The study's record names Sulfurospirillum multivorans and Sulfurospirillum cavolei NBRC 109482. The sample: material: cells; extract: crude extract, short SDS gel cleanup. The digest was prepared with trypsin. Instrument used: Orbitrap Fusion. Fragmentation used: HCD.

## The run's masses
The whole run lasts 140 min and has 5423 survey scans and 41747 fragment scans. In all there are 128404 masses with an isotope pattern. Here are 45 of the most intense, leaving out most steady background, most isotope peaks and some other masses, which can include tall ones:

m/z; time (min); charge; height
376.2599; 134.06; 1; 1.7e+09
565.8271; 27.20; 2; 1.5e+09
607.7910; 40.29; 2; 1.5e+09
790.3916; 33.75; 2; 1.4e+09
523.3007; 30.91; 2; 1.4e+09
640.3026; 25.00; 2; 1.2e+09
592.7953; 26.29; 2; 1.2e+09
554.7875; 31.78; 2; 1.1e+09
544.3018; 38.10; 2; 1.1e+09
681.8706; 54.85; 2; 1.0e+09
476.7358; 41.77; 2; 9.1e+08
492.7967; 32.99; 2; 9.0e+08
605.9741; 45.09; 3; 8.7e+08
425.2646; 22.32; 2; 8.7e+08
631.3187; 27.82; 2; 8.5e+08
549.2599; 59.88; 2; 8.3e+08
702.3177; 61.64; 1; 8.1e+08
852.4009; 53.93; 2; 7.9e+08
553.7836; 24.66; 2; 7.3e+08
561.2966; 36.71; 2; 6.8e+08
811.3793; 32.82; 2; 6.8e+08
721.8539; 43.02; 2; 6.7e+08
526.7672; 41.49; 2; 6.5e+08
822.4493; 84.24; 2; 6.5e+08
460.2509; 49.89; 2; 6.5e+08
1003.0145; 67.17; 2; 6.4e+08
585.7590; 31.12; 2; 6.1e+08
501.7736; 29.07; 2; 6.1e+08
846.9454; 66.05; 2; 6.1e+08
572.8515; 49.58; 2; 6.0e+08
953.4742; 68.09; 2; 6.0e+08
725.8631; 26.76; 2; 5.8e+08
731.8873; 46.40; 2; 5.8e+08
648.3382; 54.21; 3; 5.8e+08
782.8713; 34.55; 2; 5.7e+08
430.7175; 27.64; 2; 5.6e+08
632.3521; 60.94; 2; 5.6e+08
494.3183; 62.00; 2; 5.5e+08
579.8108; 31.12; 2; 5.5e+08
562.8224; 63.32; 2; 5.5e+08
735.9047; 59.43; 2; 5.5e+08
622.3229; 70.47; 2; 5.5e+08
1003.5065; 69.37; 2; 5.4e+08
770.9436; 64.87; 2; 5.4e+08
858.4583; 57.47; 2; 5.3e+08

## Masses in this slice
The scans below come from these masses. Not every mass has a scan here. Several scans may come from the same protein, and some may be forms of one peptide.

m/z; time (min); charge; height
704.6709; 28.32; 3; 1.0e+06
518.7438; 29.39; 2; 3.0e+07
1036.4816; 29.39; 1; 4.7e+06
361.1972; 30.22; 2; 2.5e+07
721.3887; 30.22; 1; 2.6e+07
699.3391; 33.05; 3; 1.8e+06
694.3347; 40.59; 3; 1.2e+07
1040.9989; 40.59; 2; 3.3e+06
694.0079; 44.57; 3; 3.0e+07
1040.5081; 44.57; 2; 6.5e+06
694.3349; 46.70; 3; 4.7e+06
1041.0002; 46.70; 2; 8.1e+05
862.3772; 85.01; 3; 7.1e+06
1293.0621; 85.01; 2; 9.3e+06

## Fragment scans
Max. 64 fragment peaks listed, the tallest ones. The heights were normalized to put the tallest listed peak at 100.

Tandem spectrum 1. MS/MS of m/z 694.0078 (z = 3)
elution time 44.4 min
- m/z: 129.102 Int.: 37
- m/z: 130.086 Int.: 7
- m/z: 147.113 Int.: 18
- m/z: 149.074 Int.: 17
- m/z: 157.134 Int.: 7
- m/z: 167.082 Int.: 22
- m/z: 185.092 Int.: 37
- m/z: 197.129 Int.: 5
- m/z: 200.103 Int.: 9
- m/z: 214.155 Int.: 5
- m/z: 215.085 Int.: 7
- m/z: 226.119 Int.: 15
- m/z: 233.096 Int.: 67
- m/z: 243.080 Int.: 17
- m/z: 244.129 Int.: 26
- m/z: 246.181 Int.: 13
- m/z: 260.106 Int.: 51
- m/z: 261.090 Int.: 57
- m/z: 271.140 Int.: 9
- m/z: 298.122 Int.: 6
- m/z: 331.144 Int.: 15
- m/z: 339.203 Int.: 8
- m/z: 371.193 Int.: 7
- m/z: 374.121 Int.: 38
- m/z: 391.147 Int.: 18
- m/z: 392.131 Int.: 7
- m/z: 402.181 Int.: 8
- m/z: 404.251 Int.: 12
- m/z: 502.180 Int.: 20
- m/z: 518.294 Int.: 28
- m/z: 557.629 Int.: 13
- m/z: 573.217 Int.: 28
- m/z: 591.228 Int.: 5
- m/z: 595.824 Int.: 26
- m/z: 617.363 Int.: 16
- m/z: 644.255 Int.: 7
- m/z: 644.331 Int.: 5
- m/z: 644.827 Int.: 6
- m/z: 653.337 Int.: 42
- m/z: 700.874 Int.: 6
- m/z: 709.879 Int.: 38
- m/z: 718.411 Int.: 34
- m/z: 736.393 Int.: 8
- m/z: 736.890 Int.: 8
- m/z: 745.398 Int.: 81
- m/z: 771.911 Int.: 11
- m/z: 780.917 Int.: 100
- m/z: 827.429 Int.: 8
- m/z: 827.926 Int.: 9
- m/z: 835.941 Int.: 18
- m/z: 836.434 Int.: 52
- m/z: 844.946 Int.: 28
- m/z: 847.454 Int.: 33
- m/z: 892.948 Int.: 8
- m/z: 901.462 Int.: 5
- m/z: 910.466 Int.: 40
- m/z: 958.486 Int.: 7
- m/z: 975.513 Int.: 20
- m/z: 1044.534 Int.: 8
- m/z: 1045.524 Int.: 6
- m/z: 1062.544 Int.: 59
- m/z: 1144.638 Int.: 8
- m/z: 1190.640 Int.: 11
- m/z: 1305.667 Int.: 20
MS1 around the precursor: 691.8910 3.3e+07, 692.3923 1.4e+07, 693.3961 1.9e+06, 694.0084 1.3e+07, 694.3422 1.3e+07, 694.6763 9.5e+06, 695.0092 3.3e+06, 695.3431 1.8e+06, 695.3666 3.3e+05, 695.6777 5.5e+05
Top candidate: EMMQAAIDKSQETVNGTVK
Conf.: 99%
Source protein: Argininosuccinate synthase (argG, A0AA86ANM8)
Fragment ions: 129.102 y1-H2O; 130.086 y1-NH3; 147.113 y1; 200.103 int. QA; 233.096 a2; 243.080 b2-H2O; 244.129 int. DK; 246.181 y2; 260.106 int. MQ; 261.090 b2; 271.140 int. QAA; 331.144 int. MQA; 371.193 int. AAID; 374.121 b3-H2O; 391.147 int. MMQ; 392.131 b3; 402.181 int. MQAA; 404.251 y4; 502.180 b4-H2O; 518.294 y5; 573.217 b5-H2O; 591.228 b5; 595.824 y11^2; 617.363 y6; 644.255 b6-H2O; 644.331 y12-H2O^2; 644.827 y12-NH3^2; 653.337 y12^2; 700.874 y13-H2O^2; 709.879 y13^2; 718.411 y7; 736.393 y14-H2O^2; 736.890 y14-NH3^2; 745.398 y14^2; 771.911 y15-H2O^2; 780.917 y15^2; 835.941 y16-H2O^2; 836.434 y16-NH3^2; 844.946 y16^2; 847.454 y8; 901.462 y17-H2O^2; 910.466 y17^2; 958.486 y9-NH3; 975.513 y9; 1044.534 y10-H2O; 1045.524 y10-NH3; 1062.544 y10; 1190.640 y11; 1305.667 y12

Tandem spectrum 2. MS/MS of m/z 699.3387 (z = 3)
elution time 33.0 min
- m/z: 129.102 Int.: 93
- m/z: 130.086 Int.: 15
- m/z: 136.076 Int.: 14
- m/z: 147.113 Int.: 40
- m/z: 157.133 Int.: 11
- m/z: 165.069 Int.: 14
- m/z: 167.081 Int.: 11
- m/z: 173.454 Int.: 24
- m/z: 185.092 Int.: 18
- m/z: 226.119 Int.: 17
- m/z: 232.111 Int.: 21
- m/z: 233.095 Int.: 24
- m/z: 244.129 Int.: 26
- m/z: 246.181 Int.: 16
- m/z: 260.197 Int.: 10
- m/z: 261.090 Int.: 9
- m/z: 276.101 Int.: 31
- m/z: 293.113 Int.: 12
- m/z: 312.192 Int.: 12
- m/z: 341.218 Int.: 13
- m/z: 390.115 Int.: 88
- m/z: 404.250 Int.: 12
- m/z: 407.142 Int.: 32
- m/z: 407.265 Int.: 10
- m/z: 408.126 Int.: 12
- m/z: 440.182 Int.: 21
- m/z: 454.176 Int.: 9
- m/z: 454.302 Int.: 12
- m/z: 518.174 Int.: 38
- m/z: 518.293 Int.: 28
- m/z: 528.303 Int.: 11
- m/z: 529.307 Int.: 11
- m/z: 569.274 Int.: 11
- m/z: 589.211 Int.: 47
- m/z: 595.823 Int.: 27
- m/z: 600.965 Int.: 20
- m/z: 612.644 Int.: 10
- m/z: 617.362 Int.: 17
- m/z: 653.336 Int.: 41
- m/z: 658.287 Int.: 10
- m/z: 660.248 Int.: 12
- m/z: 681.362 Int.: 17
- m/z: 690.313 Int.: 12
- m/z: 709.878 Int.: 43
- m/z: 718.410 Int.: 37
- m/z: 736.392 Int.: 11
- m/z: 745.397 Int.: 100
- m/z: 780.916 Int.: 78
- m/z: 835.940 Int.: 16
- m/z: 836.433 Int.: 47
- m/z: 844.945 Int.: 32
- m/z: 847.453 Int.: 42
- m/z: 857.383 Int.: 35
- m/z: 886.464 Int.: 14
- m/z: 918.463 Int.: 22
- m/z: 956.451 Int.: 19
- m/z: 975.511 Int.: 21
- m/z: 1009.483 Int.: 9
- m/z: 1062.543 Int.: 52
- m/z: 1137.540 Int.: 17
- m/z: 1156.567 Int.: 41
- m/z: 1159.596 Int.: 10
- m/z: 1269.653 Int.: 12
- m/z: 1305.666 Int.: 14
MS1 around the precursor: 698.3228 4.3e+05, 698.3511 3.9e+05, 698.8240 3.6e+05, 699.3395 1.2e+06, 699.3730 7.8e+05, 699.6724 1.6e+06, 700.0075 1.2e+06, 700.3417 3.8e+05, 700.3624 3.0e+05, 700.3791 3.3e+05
Against scan 1, this peptide measures about 15.99 Da heavier. The peaks in common include scan 1's y10, y11^2, y12, y12^2, y13^2, y14^2, y15^2 and y16^2. Shifted by that mass, divided by the ion's charge: that scan's b3 to 408.126, y17^2 to 918.463.
Top candidate: EMM(ox)QAAIDKSQETVNGTVK
Conf.: 99%
Source protein: Argininosuccinate synthase (argG, A0AA86ANM8)
Fragment ions: 129.102 y1-H2O; 130.086 y1-NH3; 147.113 y1; 233.095 a2; 244.129 int. DK; 246.181 y2; 261.090 b2; 276.101 int. M(ox)Q; 390.115 b3-H2O; 404.250 y4; 407.142 int. MM(ox)Q; 408.126 b3; 518.174 b4-H2O; 518.293 y5; 589.211 b5-H2O; 595.823 y11^2; 612.644 y17^3; 617.362 y6; 653.336 y12^2; 660.248 b6-H2O; 709.878 y13^2; 718.410 y7; 736.392 y14-H2O^2; 745.397 y14^2; 780.916 y15^2; 835.940 y16-H2O^2; 836.433 y16-NH3^2; 844.945 y16^2; 847.453 y8; 886.464 y17-CH4SO^2; 918.463 y17^2; 975.511 y9; 1062.543 y10; 1305.666 y12

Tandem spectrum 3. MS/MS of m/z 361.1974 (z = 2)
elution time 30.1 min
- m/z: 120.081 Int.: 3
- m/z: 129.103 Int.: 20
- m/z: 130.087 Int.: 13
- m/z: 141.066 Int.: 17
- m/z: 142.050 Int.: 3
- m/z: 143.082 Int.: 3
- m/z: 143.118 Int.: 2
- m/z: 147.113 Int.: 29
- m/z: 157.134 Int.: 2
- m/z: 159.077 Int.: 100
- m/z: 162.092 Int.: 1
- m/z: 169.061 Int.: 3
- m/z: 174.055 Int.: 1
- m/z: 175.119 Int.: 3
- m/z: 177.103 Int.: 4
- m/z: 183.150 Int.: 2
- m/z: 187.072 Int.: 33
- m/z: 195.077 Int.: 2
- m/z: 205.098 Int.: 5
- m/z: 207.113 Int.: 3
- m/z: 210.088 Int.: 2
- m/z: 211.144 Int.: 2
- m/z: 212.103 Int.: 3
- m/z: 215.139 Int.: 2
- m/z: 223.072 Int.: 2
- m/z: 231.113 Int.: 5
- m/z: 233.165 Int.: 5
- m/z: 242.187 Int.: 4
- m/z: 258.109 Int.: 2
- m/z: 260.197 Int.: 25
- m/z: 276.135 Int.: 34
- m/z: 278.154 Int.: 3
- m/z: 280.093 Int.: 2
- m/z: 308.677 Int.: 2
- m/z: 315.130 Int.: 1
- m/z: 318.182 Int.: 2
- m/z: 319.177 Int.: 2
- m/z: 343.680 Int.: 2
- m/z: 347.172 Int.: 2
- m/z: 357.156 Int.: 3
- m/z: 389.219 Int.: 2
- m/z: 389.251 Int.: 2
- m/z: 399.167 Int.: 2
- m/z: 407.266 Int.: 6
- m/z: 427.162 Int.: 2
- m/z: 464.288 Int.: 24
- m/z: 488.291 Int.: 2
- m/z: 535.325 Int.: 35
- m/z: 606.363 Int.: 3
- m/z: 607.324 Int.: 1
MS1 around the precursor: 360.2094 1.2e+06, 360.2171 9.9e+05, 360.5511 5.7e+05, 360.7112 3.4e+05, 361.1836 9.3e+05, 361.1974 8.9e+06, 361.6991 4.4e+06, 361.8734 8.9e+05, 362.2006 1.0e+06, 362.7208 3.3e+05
Top candidate: DAAGFIK
Conf.: 99%
Source protein: Argininosuccinate synthase (argG, A0AA86ANM8)
Fragment ions: 120.081 imm(F); 129.103 y1-H2O; 130.087 y1-NH3; 143.082 int. AA; 147.113 y1; 159.077 a2; 169.061 b2-H2O; 177.103 int. GF-CO; 187.072 b2; 205.098 int. GF; 242.187 y2-H2O; 258.109 b3; 260.197 y2; 276.135 int. AGF; 315.130 b4; 318.182 int. GFI; 347.172 int. AAGF; 389.219 int. AGFI; 407.266 y3; 464.288 y4; 535.325 y5; 606.363 y6

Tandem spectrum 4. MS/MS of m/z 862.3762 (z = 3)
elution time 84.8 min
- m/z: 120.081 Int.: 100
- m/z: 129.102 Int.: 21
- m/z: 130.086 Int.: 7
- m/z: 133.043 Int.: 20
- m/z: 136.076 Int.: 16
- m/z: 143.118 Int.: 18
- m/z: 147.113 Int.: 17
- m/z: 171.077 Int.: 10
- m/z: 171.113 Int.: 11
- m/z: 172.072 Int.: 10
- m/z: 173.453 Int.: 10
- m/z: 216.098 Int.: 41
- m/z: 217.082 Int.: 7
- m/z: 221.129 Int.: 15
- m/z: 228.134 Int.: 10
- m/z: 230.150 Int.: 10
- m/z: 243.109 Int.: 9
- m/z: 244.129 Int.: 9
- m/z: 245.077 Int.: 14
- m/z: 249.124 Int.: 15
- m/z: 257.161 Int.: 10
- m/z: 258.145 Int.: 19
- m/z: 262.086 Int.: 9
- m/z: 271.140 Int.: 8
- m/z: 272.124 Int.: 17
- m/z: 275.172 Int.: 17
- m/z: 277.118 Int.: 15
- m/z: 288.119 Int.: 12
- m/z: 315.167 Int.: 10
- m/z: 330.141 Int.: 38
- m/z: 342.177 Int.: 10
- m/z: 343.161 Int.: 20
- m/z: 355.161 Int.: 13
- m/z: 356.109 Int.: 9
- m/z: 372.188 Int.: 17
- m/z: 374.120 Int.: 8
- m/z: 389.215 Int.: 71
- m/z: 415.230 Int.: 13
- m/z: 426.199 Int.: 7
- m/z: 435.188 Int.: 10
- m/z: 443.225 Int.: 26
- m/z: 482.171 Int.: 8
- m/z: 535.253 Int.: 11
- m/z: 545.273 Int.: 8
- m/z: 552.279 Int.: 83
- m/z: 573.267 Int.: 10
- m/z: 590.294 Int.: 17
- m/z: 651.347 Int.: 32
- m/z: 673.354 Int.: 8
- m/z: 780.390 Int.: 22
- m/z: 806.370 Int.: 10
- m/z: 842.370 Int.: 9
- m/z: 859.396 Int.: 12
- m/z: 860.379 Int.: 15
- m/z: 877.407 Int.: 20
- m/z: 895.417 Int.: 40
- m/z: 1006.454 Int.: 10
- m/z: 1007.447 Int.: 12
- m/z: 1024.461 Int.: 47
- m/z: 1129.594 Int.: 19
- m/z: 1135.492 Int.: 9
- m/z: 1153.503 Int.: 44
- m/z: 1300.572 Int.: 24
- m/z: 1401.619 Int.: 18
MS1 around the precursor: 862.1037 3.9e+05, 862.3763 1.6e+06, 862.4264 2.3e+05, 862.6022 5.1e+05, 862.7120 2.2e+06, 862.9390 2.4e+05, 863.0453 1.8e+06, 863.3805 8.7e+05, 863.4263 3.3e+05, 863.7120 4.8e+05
Top candidate: TNNLFSEAFC(cam)TFEEDEVYNQK
Conf.: 99%
Source protein: Argininosuccinate synthase (argG, A0AA86ANM8)
Fragment ions: 120.081 imm(F); 129.102 y1-H2O; 130.086 y1-NH3; 133.043 imm(C(cam)); 136.076 imm(Y); 147.113 y1; 216.098 b2; 217.082 int. SE; 221.129 int. TF-CO; 228.134 int. NL; 243.109 int. NQ; 245.077 int. ED; 249.124 int. TF; 257.161 y2-H2O; 258.145 y2-NH3; 262.086 int. C(cam)T; 275.172 y2; 277.118 int. FE; 288.119 int. SEA; 330.141 b3; 342.177 int. NNL; 356.109 int. EED-H2O; 372.188 y3-NH3; 374.120 int. EED; 389.215 y3; 415.230 a4; 426.199 b4-NH3; 435.188 int. FSEA; 443.225 b4; 535.253 y4-NH3; 552.279 y4; 573.267 b5-NH3; 590.294 b5; 651.347 y5; 780.390 y6; 806.370 b7; 859.396 b8-H2O; 860.379 b8-NH3; 877.407 b8; 895.417 y7; 1007.447 b9-NH3; 1135.492 y9-H2O; 1153.503 y9; 1300.572 y10; 1401.619 y11

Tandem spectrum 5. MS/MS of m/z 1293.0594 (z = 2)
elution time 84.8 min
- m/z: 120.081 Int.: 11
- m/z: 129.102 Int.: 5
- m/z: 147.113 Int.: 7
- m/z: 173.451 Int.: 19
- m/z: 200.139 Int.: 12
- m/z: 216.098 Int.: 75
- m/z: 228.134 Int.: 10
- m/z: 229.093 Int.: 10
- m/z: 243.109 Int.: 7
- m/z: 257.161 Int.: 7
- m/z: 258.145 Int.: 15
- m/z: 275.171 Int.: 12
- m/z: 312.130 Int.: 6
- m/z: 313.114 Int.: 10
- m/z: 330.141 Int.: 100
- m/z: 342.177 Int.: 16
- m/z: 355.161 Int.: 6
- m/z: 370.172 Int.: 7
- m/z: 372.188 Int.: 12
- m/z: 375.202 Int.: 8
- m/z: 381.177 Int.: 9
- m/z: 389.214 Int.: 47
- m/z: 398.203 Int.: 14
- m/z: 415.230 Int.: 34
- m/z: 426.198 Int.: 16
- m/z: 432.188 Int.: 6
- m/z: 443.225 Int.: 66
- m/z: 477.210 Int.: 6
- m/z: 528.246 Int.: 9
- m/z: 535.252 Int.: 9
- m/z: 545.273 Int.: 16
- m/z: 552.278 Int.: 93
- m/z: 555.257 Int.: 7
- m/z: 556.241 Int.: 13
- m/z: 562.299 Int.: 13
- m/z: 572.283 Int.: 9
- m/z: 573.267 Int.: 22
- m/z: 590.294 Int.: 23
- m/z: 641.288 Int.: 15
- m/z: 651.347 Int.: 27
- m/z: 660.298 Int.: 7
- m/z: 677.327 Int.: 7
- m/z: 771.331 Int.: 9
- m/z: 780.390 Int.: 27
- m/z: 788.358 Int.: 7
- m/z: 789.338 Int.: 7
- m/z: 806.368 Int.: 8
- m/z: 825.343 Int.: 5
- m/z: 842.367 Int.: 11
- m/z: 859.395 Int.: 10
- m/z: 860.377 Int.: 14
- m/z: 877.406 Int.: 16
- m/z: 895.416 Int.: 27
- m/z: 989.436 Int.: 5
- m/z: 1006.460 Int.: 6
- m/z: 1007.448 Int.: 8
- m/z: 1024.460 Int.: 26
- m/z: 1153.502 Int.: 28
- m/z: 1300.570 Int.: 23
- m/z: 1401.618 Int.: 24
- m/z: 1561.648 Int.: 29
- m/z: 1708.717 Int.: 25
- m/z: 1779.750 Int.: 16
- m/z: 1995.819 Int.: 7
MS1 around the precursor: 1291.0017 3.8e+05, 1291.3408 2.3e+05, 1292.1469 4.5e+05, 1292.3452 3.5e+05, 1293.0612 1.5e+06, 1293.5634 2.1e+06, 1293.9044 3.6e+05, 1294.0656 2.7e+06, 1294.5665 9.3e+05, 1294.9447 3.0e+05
Same neutral mass as scan 4, at another charge and at about the same time. Recurring here: scan 4's y3, y4, y5, y6, y7, y9, y10 and y11.
Top candidate: TNNLFSEAFC(cam)TFEEDEVYNQK
Conf.: 98%
Source protein: Argininosuccinate synthase (argG, A0AA86ANM8)
Fragment ions: 120.081 imm(F); 129.102 y1-H2O; 147.113 y1; 200.139 int. NL-CO; 216.098 b2; 228.134 int. NL; 229.093 int. NN; 243.109 int. NQ; 257.161 y2-H2O; 258.145 y2-NH3; 275.171 y2; 312.130 b3-H2O; 313.114 b3-NH3; 330.141 b3; 342.177 int. NNL; 372.188 y3-NH3; 375.202 int. NLF; 389.214 y3; 415.230 a4; 426.198 b4-NH3; 443.225 b4; 535.252 y4-NH3; 552.278 y4; 562.299 a5; 572.283 b5-H2O; 573.267 b5-NH3; 590.294 b5; 651.347 y5; 660.298 b6-NH3; 677.327 b6; 780.390 y6; 788.358 b7-H2O; 789.338 b7-NH3; 806.368 b7; 859.395 b8-H2O; 860.377 b8-NH3; 877.406 b8; 895.416 y7; 1006.460 b9-H2O; 1007.448 b9-NH3; 1153.502 y9; 1300.570 y10; 1401.618 y11; 1708.717 y13; 1779.750 y14; 1995.819 y16

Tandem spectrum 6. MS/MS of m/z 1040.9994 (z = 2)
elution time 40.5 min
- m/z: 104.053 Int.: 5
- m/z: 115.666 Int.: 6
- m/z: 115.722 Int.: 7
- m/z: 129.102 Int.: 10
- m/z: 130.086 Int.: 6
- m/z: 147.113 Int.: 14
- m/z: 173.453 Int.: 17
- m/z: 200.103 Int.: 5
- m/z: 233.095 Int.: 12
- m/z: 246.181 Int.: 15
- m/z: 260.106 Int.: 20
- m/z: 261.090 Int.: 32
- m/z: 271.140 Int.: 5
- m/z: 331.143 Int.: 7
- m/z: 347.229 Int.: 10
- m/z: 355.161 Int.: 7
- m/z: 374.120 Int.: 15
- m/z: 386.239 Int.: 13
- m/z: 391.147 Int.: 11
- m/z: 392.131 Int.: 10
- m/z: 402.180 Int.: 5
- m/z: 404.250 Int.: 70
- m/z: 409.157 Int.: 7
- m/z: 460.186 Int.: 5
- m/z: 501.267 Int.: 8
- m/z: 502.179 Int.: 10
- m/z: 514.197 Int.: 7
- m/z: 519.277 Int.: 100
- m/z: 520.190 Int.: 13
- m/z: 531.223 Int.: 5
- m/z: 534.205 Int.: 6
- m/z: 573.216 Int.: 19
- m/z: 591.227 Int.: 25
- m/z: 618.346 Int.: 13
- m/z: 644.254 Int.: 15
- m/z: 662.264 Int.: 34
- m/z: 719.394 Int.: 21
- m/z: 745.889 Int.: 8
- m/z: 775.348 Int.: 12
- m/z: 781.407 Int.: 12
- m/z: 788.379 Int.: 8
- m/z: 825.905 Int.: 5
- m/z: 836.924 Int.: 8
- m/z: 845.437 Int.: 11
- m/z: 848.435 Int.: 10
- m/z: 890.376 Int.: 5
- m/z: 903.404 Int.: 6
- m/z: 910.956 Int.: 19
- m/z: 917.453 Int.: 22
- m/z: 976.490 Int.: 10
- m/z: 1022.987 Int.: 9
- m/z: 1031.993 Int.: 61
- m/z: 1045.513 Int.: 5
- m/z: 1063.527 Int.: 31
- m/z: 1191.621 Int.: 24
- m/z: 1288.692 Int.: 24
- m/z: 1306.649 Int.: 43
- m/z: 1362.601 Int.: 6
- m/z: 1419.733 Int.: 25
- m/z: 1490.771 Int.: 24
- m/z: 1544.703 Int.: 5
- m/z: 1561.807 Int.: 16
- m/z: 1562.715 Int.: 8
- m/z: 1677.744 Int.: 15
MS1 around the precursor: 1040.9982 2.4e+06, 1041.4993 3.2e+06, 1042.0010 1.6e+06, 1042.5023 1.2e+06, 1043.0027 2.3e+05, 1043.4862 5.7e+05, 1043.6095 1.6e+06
Against scan 1, this peptide measures about 0.98 Da heavier. Recurring here: scan 1's b2, b3, b5, y1, y2 and y4. Moved by the same mass: that scan's y5 to 519.277, y6 to 618.346, y7 to 719.394, y8 to 848.435, y9 to 976.490.
Top candidate: EMMQAAIDKSQETVN(deam)GTVK
Conf.: 99%
Source protein: Argininosuccinate synthase (argG, A0AA86ANM8)
Fragment ions: 104.053 imm(M); 129.102 y1-H2O; 130.086 y1-NH3; 147.113 y1; 200.103 int. QA; 233.095 a2; 246.181 y2; 260.106 int. MQ; 261.090 b2; 271.140 int. QAA; 331.143 int. MQA; 347.229 y3; 374.120 b3-H2O; 386.239 y4-H2O; 391.147 int. MMQ; 392.131 b3; 402.180 int. MQAA; 404.250 y4; 501.267 y5-H2O; 502.179 b4-H2O; 519.277 y5; 520.190 b4; 573.216 b5-H2O; 591.227 b5; 618.346 y6; 644.254 b6-H2O; 662.264 b6; 719.394 y7; 745.889 y14^2; 775.348 b7; 781.407 y15^2; 836.924 y16-NH3^2; 845.437 y16^2; 848.435 y8; 890.376 b8; 910.956 y17^2; 976.490 y9; 1031.993 precursor-H2O^2; 1045.513 y10-H2O; 1063.527 y10; 1191.621 y11; 1306.649 y12; 1362.601 b12; 1419.733 y13; 1490.771 y14; 1544.703 b14-H2O; 1561.807 y15; 1562.715 b14; 1677.744 b15

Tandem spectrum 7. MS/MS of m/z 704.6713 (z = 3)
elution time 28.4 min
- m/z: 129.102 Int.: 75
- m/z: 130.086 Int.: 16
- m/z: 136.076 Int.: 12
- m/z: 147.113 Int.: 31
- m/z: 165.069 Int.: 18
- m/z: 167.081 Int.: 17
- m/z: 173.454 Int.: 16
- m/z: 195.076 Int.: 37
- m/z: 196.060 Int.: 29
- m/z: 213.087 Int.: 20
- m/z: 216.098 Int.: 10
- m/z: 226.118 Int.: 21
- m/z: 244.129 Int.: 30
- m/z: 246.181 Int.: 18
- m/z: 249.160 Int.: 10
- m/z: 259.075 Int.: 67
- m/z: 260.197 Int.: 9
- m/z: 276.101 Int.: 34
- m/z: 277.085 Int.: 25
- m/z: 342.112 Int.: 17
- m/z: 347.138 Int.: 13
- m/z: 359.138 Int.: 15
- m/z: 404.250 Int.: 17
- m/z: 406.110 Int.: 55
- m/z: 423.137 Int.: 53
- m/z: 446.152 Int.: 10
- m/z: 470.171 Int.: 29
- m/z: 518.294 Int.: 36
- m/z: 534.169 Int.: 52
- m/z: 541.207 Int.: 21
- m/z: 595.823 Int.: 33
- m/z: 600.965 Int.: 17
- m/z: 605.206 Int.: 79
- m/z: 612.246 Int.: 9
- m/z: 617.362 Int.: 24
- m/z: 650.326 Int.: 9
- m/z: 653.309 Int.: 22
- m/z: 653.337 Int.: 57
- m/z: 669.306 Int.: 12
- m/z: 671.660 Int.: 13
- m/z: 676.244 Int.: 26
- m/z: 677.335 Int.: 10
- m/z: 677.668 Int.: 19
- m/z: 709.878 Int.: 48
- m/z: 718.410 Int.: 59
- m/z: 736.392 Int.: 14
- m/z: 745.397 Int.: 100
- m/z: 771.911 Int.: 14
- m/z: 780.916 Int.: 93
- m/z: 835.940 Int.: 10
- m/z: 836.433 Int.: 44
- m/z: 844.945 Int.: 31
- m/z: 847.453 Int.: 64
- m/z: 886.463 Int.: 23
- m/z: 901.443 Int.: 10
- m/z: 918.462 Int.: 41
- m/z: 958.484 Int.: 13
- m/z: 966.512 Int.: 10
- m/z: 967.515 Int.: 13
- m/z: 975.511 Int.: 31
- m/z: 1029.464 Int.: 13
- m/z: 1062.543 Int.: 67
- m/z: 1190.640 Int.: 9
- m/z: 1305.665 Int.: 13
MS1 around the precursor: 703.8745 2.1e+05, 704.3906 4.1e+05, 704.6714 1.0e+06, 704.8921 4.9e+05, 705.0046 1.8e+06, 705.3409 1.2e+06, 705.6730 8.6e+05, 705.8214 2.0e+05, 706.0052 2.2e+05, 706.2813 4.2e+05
Against scan 2, this peptide measures about 16.00 Da heavier. The peaks in common include that scan's y11^2, y12, y12^2, y13^2, y14^2, y15^2, y16^2 and y17^2. Moved by the same mass: scan 2's b2 to 277.085.
Top candidate: EM(ox)M(ox)QAAIDKSQETVNGTVK
Conf.: 99%
Source protein: Argininosuccinate synthase (argG, A0AA86ANM8)
Fragment ions: 129.102 y1-H2O; 130.086 y1-NH3; 147.113 y1; 213.087 b2-CH4SO; 216.098 int. SQ; 244.129 int. DK; 246.181 y2; 259.075 b2-H2O; 276.101 int. M(ox)Q; 277.085 b2; 347.138 int. M(ox)QA; 404.250 y4; 406.110 b3-H2O; 423.137 int. M(ox)M(ox)Q; 518.294 y5; 534.169 b4-H2O; 595.823 y11^2; 605.206 b5-H2O; 617.362 y6; 653.337 y12^2; 676.244 b6-H2O; 709.878 y13^2; 718.410 y7; 736.392 y14-H2O^2; 745.397 y14^2; 771.911 y15-H2O^2; 780.916 y15^2; 835.940 y16-H2O^2; 836.433 y16-NH3^2; 844.945 y16^2; 847.453 y8; 886.463 y17-CH4SO^2; 918.462 y17^2; 958.484 y9-NH3; 975.511 y9; 1062.543 y10; 1190.640 y11; 1305.665 y12

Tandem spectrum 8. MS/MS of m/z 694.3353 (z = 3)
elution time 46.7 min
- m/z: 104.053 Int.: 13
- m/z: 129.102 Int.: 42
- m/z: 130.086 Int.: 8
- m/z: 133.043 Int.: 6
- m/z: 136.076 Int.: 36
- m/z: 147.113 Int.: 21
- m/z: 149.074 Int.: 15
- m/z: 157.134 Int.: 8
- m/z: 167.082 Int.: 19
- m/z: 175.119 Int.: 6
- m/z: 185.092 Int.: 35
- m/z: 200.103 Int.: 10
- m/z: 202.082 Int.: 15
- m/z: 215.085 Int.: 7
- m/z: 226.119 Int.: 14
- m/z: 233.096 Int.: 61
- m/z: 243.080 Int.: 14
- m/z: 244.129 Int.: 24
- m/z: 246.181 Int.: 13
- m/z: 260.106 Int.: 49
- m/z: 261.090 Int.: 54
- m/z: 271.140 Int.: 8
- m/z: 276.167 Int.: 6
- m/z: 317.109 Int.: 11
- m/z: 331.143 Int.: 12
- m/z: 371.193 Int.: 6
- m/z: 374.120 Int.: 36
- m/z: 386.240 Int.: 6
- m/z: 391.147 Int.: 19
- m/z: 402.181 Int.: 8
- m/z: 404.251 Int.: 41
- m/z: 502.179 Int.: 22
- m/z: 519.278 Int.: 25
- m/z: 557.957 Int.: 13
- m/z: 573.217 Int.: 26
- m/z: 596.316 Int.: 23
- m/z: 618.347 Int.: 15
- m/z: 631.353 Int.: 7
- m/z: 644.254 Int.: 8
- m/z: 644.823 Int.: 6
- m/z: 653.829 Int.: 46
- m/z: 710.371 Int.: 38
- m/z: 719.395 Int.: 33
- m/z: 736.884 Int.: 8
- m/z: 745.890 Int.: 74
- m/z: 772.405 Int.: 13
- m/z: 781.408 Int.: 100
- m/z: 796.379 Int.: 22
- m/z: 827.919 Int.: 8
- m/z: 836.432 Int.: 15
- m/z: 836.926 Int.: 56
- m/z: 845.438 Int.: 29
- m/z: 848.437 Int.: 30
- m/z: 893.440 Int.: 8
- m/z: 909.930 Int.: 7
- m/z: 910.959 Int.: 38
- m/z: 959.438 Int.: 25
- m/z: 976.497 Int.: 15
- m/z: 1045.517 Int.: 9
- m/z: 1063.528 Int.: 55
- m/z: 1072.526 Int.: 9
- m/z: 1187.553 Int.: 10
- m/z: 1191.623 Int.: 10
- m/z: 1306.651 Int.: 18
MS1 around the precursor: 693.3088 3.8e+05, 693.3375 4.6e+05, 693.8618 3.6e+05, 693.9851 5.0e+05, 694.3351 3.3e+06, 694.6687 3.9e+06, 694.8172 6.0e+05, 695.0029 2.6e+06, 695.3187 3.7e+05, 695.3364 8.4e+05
Same neutral mass as scan 6, in a different charge state, but 6 min later. Recurring here: scan 6's y9, y10, y11, y12, y14^2, y15^2, y16^2 and y17^2.
Top candidate: EMMQAAIDKSQETVN(deam)GTVK
Conf.: 99%
Source protein: Argininosuccinate synthase (argG, A0AA86ANM8)
Fragment ions: 104.053 imm(M); 129.102 y1-H2O; 130.086 y1-NH3; 147.113 y1; 200.103 int. QA; 233.096 a2; 243.080 b2-H2O; 244.129 int. DK; 246.181 y2; 260.106 int. MQ; 261.090 b2; 271.140 int. QAA; 331.143 int. MQA; 371.193 int. AAID; 374.120 b3-H2O; 386.240 y4-H2O; 391.147 int. MMQ; 402.181 int. MQAA; 404.251 y4; 502.179 b4-H2O; 519.278 y5; 573.217 b5-H2O; 596.316 y11^2; 618.347 y6; 644.254 b6-H2O; 644.823 y12-H2O^2; 653.829 y12^2; 710.371 y13^2; 719.395 y7; 736.884 y14-H2O^2; 745.890 y14^2; 772.405 y15-H2O^2; 781.408 y15^2; 836.432 y16-H2O^2; 836.926 y16-NH3^2; 845.438 y16^2; 848.437 y8; 910.959 y17^2; 959.438 b18-NH3^2; 976.497 y9; 1045.517 y10-H2O; 1063.528 y10; 1191.623 y11; 1306.651 y12

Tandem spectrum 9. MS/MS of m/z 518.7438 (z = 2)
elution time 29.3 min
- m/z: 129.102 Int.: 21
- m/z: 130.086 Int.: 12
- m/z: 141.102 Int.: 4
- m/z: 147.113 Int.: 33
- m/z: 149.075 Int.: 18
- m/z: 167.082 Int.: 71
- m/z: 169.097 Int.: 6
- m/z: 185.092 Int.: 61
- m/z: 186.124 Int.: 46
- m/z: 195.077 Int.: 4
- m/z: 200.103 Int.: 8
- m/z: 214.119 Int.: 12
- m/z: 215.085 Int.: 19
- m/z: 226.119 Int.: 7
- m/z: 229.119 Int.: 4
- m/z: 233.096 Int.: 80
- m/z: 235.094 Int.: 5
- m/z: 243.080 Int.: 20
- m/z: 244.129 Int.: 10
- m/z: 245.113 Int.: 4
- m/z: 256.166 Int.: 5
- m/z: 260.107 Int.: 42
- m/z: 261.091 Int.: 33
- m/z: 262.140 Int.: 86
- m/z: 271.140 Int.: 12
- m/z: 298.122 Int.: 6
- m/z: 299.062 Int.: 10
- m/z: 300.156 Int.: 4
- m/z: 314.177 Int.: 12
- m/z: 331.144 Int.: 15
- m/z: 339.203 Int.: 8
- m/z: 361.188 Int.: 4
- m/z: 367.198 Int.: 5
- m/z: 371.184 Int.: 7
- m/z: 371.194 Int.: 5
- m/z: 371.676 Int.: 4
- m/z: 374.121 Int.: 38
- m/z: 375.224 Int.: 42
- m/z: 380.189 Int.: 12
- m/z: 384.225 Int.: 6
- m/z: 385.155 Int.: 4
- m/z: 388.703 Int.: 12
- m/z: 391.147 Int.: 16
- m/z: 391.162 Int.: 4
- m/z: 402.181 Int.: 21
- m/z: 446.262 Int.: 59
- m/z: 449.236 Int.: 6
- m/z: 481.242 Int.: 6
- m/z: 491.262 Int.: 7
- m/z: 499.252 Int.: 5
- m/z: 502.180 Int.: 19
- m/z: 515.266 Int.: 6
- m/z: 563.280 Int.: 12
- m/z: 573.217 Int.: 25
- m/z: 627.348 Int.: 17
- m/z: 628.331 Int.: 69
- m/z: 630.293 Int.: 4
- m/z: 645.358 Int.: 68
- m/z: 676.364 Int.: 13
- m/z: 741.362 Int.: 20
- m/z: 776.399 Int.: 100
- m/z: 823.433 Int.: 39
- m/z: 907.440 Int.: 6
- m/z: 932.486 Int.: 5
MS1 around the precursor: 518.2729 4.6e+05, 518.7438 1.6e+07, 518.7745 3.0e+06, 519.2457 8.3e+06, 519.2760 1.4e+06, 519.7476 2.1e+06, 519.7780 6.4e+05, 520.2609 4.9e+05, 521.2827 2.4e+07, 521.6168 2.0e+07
Compared with scan 1, the neutral mass is about 1043.53 Da lighter. Shared peaks include that scan's b2 and y1. Moved by the same mass, divided by the ion's charge: that scan's y12 to 262.140 (y2 here), y17^2 to 388.703 (y7^2 here).
Top candidate: EMMQAAIDK
Conf.: 99%
Source protein: Argininosuccinate synthase (argG, A0AA86ANM8)
Fragment ions: 129.102 y1-H2O; 130.086 y1-NH3; 147.113 y1; 200.103 int. QA; 229.119 int. ID; 233.096 a2; 243.080 b2-H2O; 244.129 y2-H2O; 245.113 y2-NH3; 256.166 int. AAI; 260.107 int. MQ; 261.091 b2; 262.140 y2; 271.140 int. QAA; 300.156 int. AID; 314.177 y6-H2O^2; 331.144 int. MQA; 371.194 int. AAID; 374.121 b3-H2O; 375.224 y3; 380.189 y7-NH3^2; 384.225 int. QAAI; 388.703 y7^2; 391.147 int. MMQ; 402.181 int. MQAA; 446.262 y4; 502.180 b4-H2O; 573.217 b5-H2O; 627.348 y6-H2O; 628.331 y6-NH3; 645.358 y6; 776.399 y7; 907.440 y8
Probably mixed in: NVFLNGGTSK/2 at m/z 518.78, with 214.119 b2; 361.188 b3; 449.236 y5; 563.280 y6; 676.364 y7; 823.433 y8

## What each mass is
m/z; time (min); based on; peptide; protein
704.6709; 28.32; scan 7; EM(ox)M(ox)QAAIDKSQETVNGTVK; argG
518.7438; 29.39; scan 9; EMMQAAIDK; argG
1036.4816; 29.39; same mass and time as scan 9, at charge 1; EMMQAAIDK; argG
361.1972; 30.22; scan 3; DAAGFIK; argG
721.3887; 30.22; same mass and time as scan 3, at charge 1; DAAGFIK; argG
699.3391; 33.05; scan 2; EMM(ox)QAAIDKSQETVNGTVK; argG
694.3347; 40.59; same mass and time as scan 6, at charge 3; EMMQAAIDKSQETVN(deam)GTVK; argG
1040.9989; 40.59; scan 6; EMMQAAIDKSQETVN(deam)GTVK; argG
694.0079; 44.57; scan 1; EMMQAAIDKSQETVNGTVK; argG
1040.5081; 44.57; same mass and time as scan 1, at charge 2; EMMQAAIDKSQETVNGTVK; argG
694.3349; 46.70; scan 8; EMMQAAIDKSQETVN(deam)GTVK; argG
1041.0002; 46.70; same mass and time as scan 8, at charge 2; EMMQAAIDKSQETVN(deam)GTVK; argG
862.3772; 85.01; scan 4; TNNLFSEAFC(cam)TFEEDEVYNQK; argG
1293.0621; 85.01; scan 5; TNNLFSEAFC(cam)TFEEDEVYNQK; argG

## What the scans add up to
- Scans 1, 2, 3, 4, 5, 6, 7, 8 and 9: 4 peptides of Argininosuccinate synthase (argG, A0AA86ANM8). These scans cover residues 328-346 and 363-390 of its 409 residues.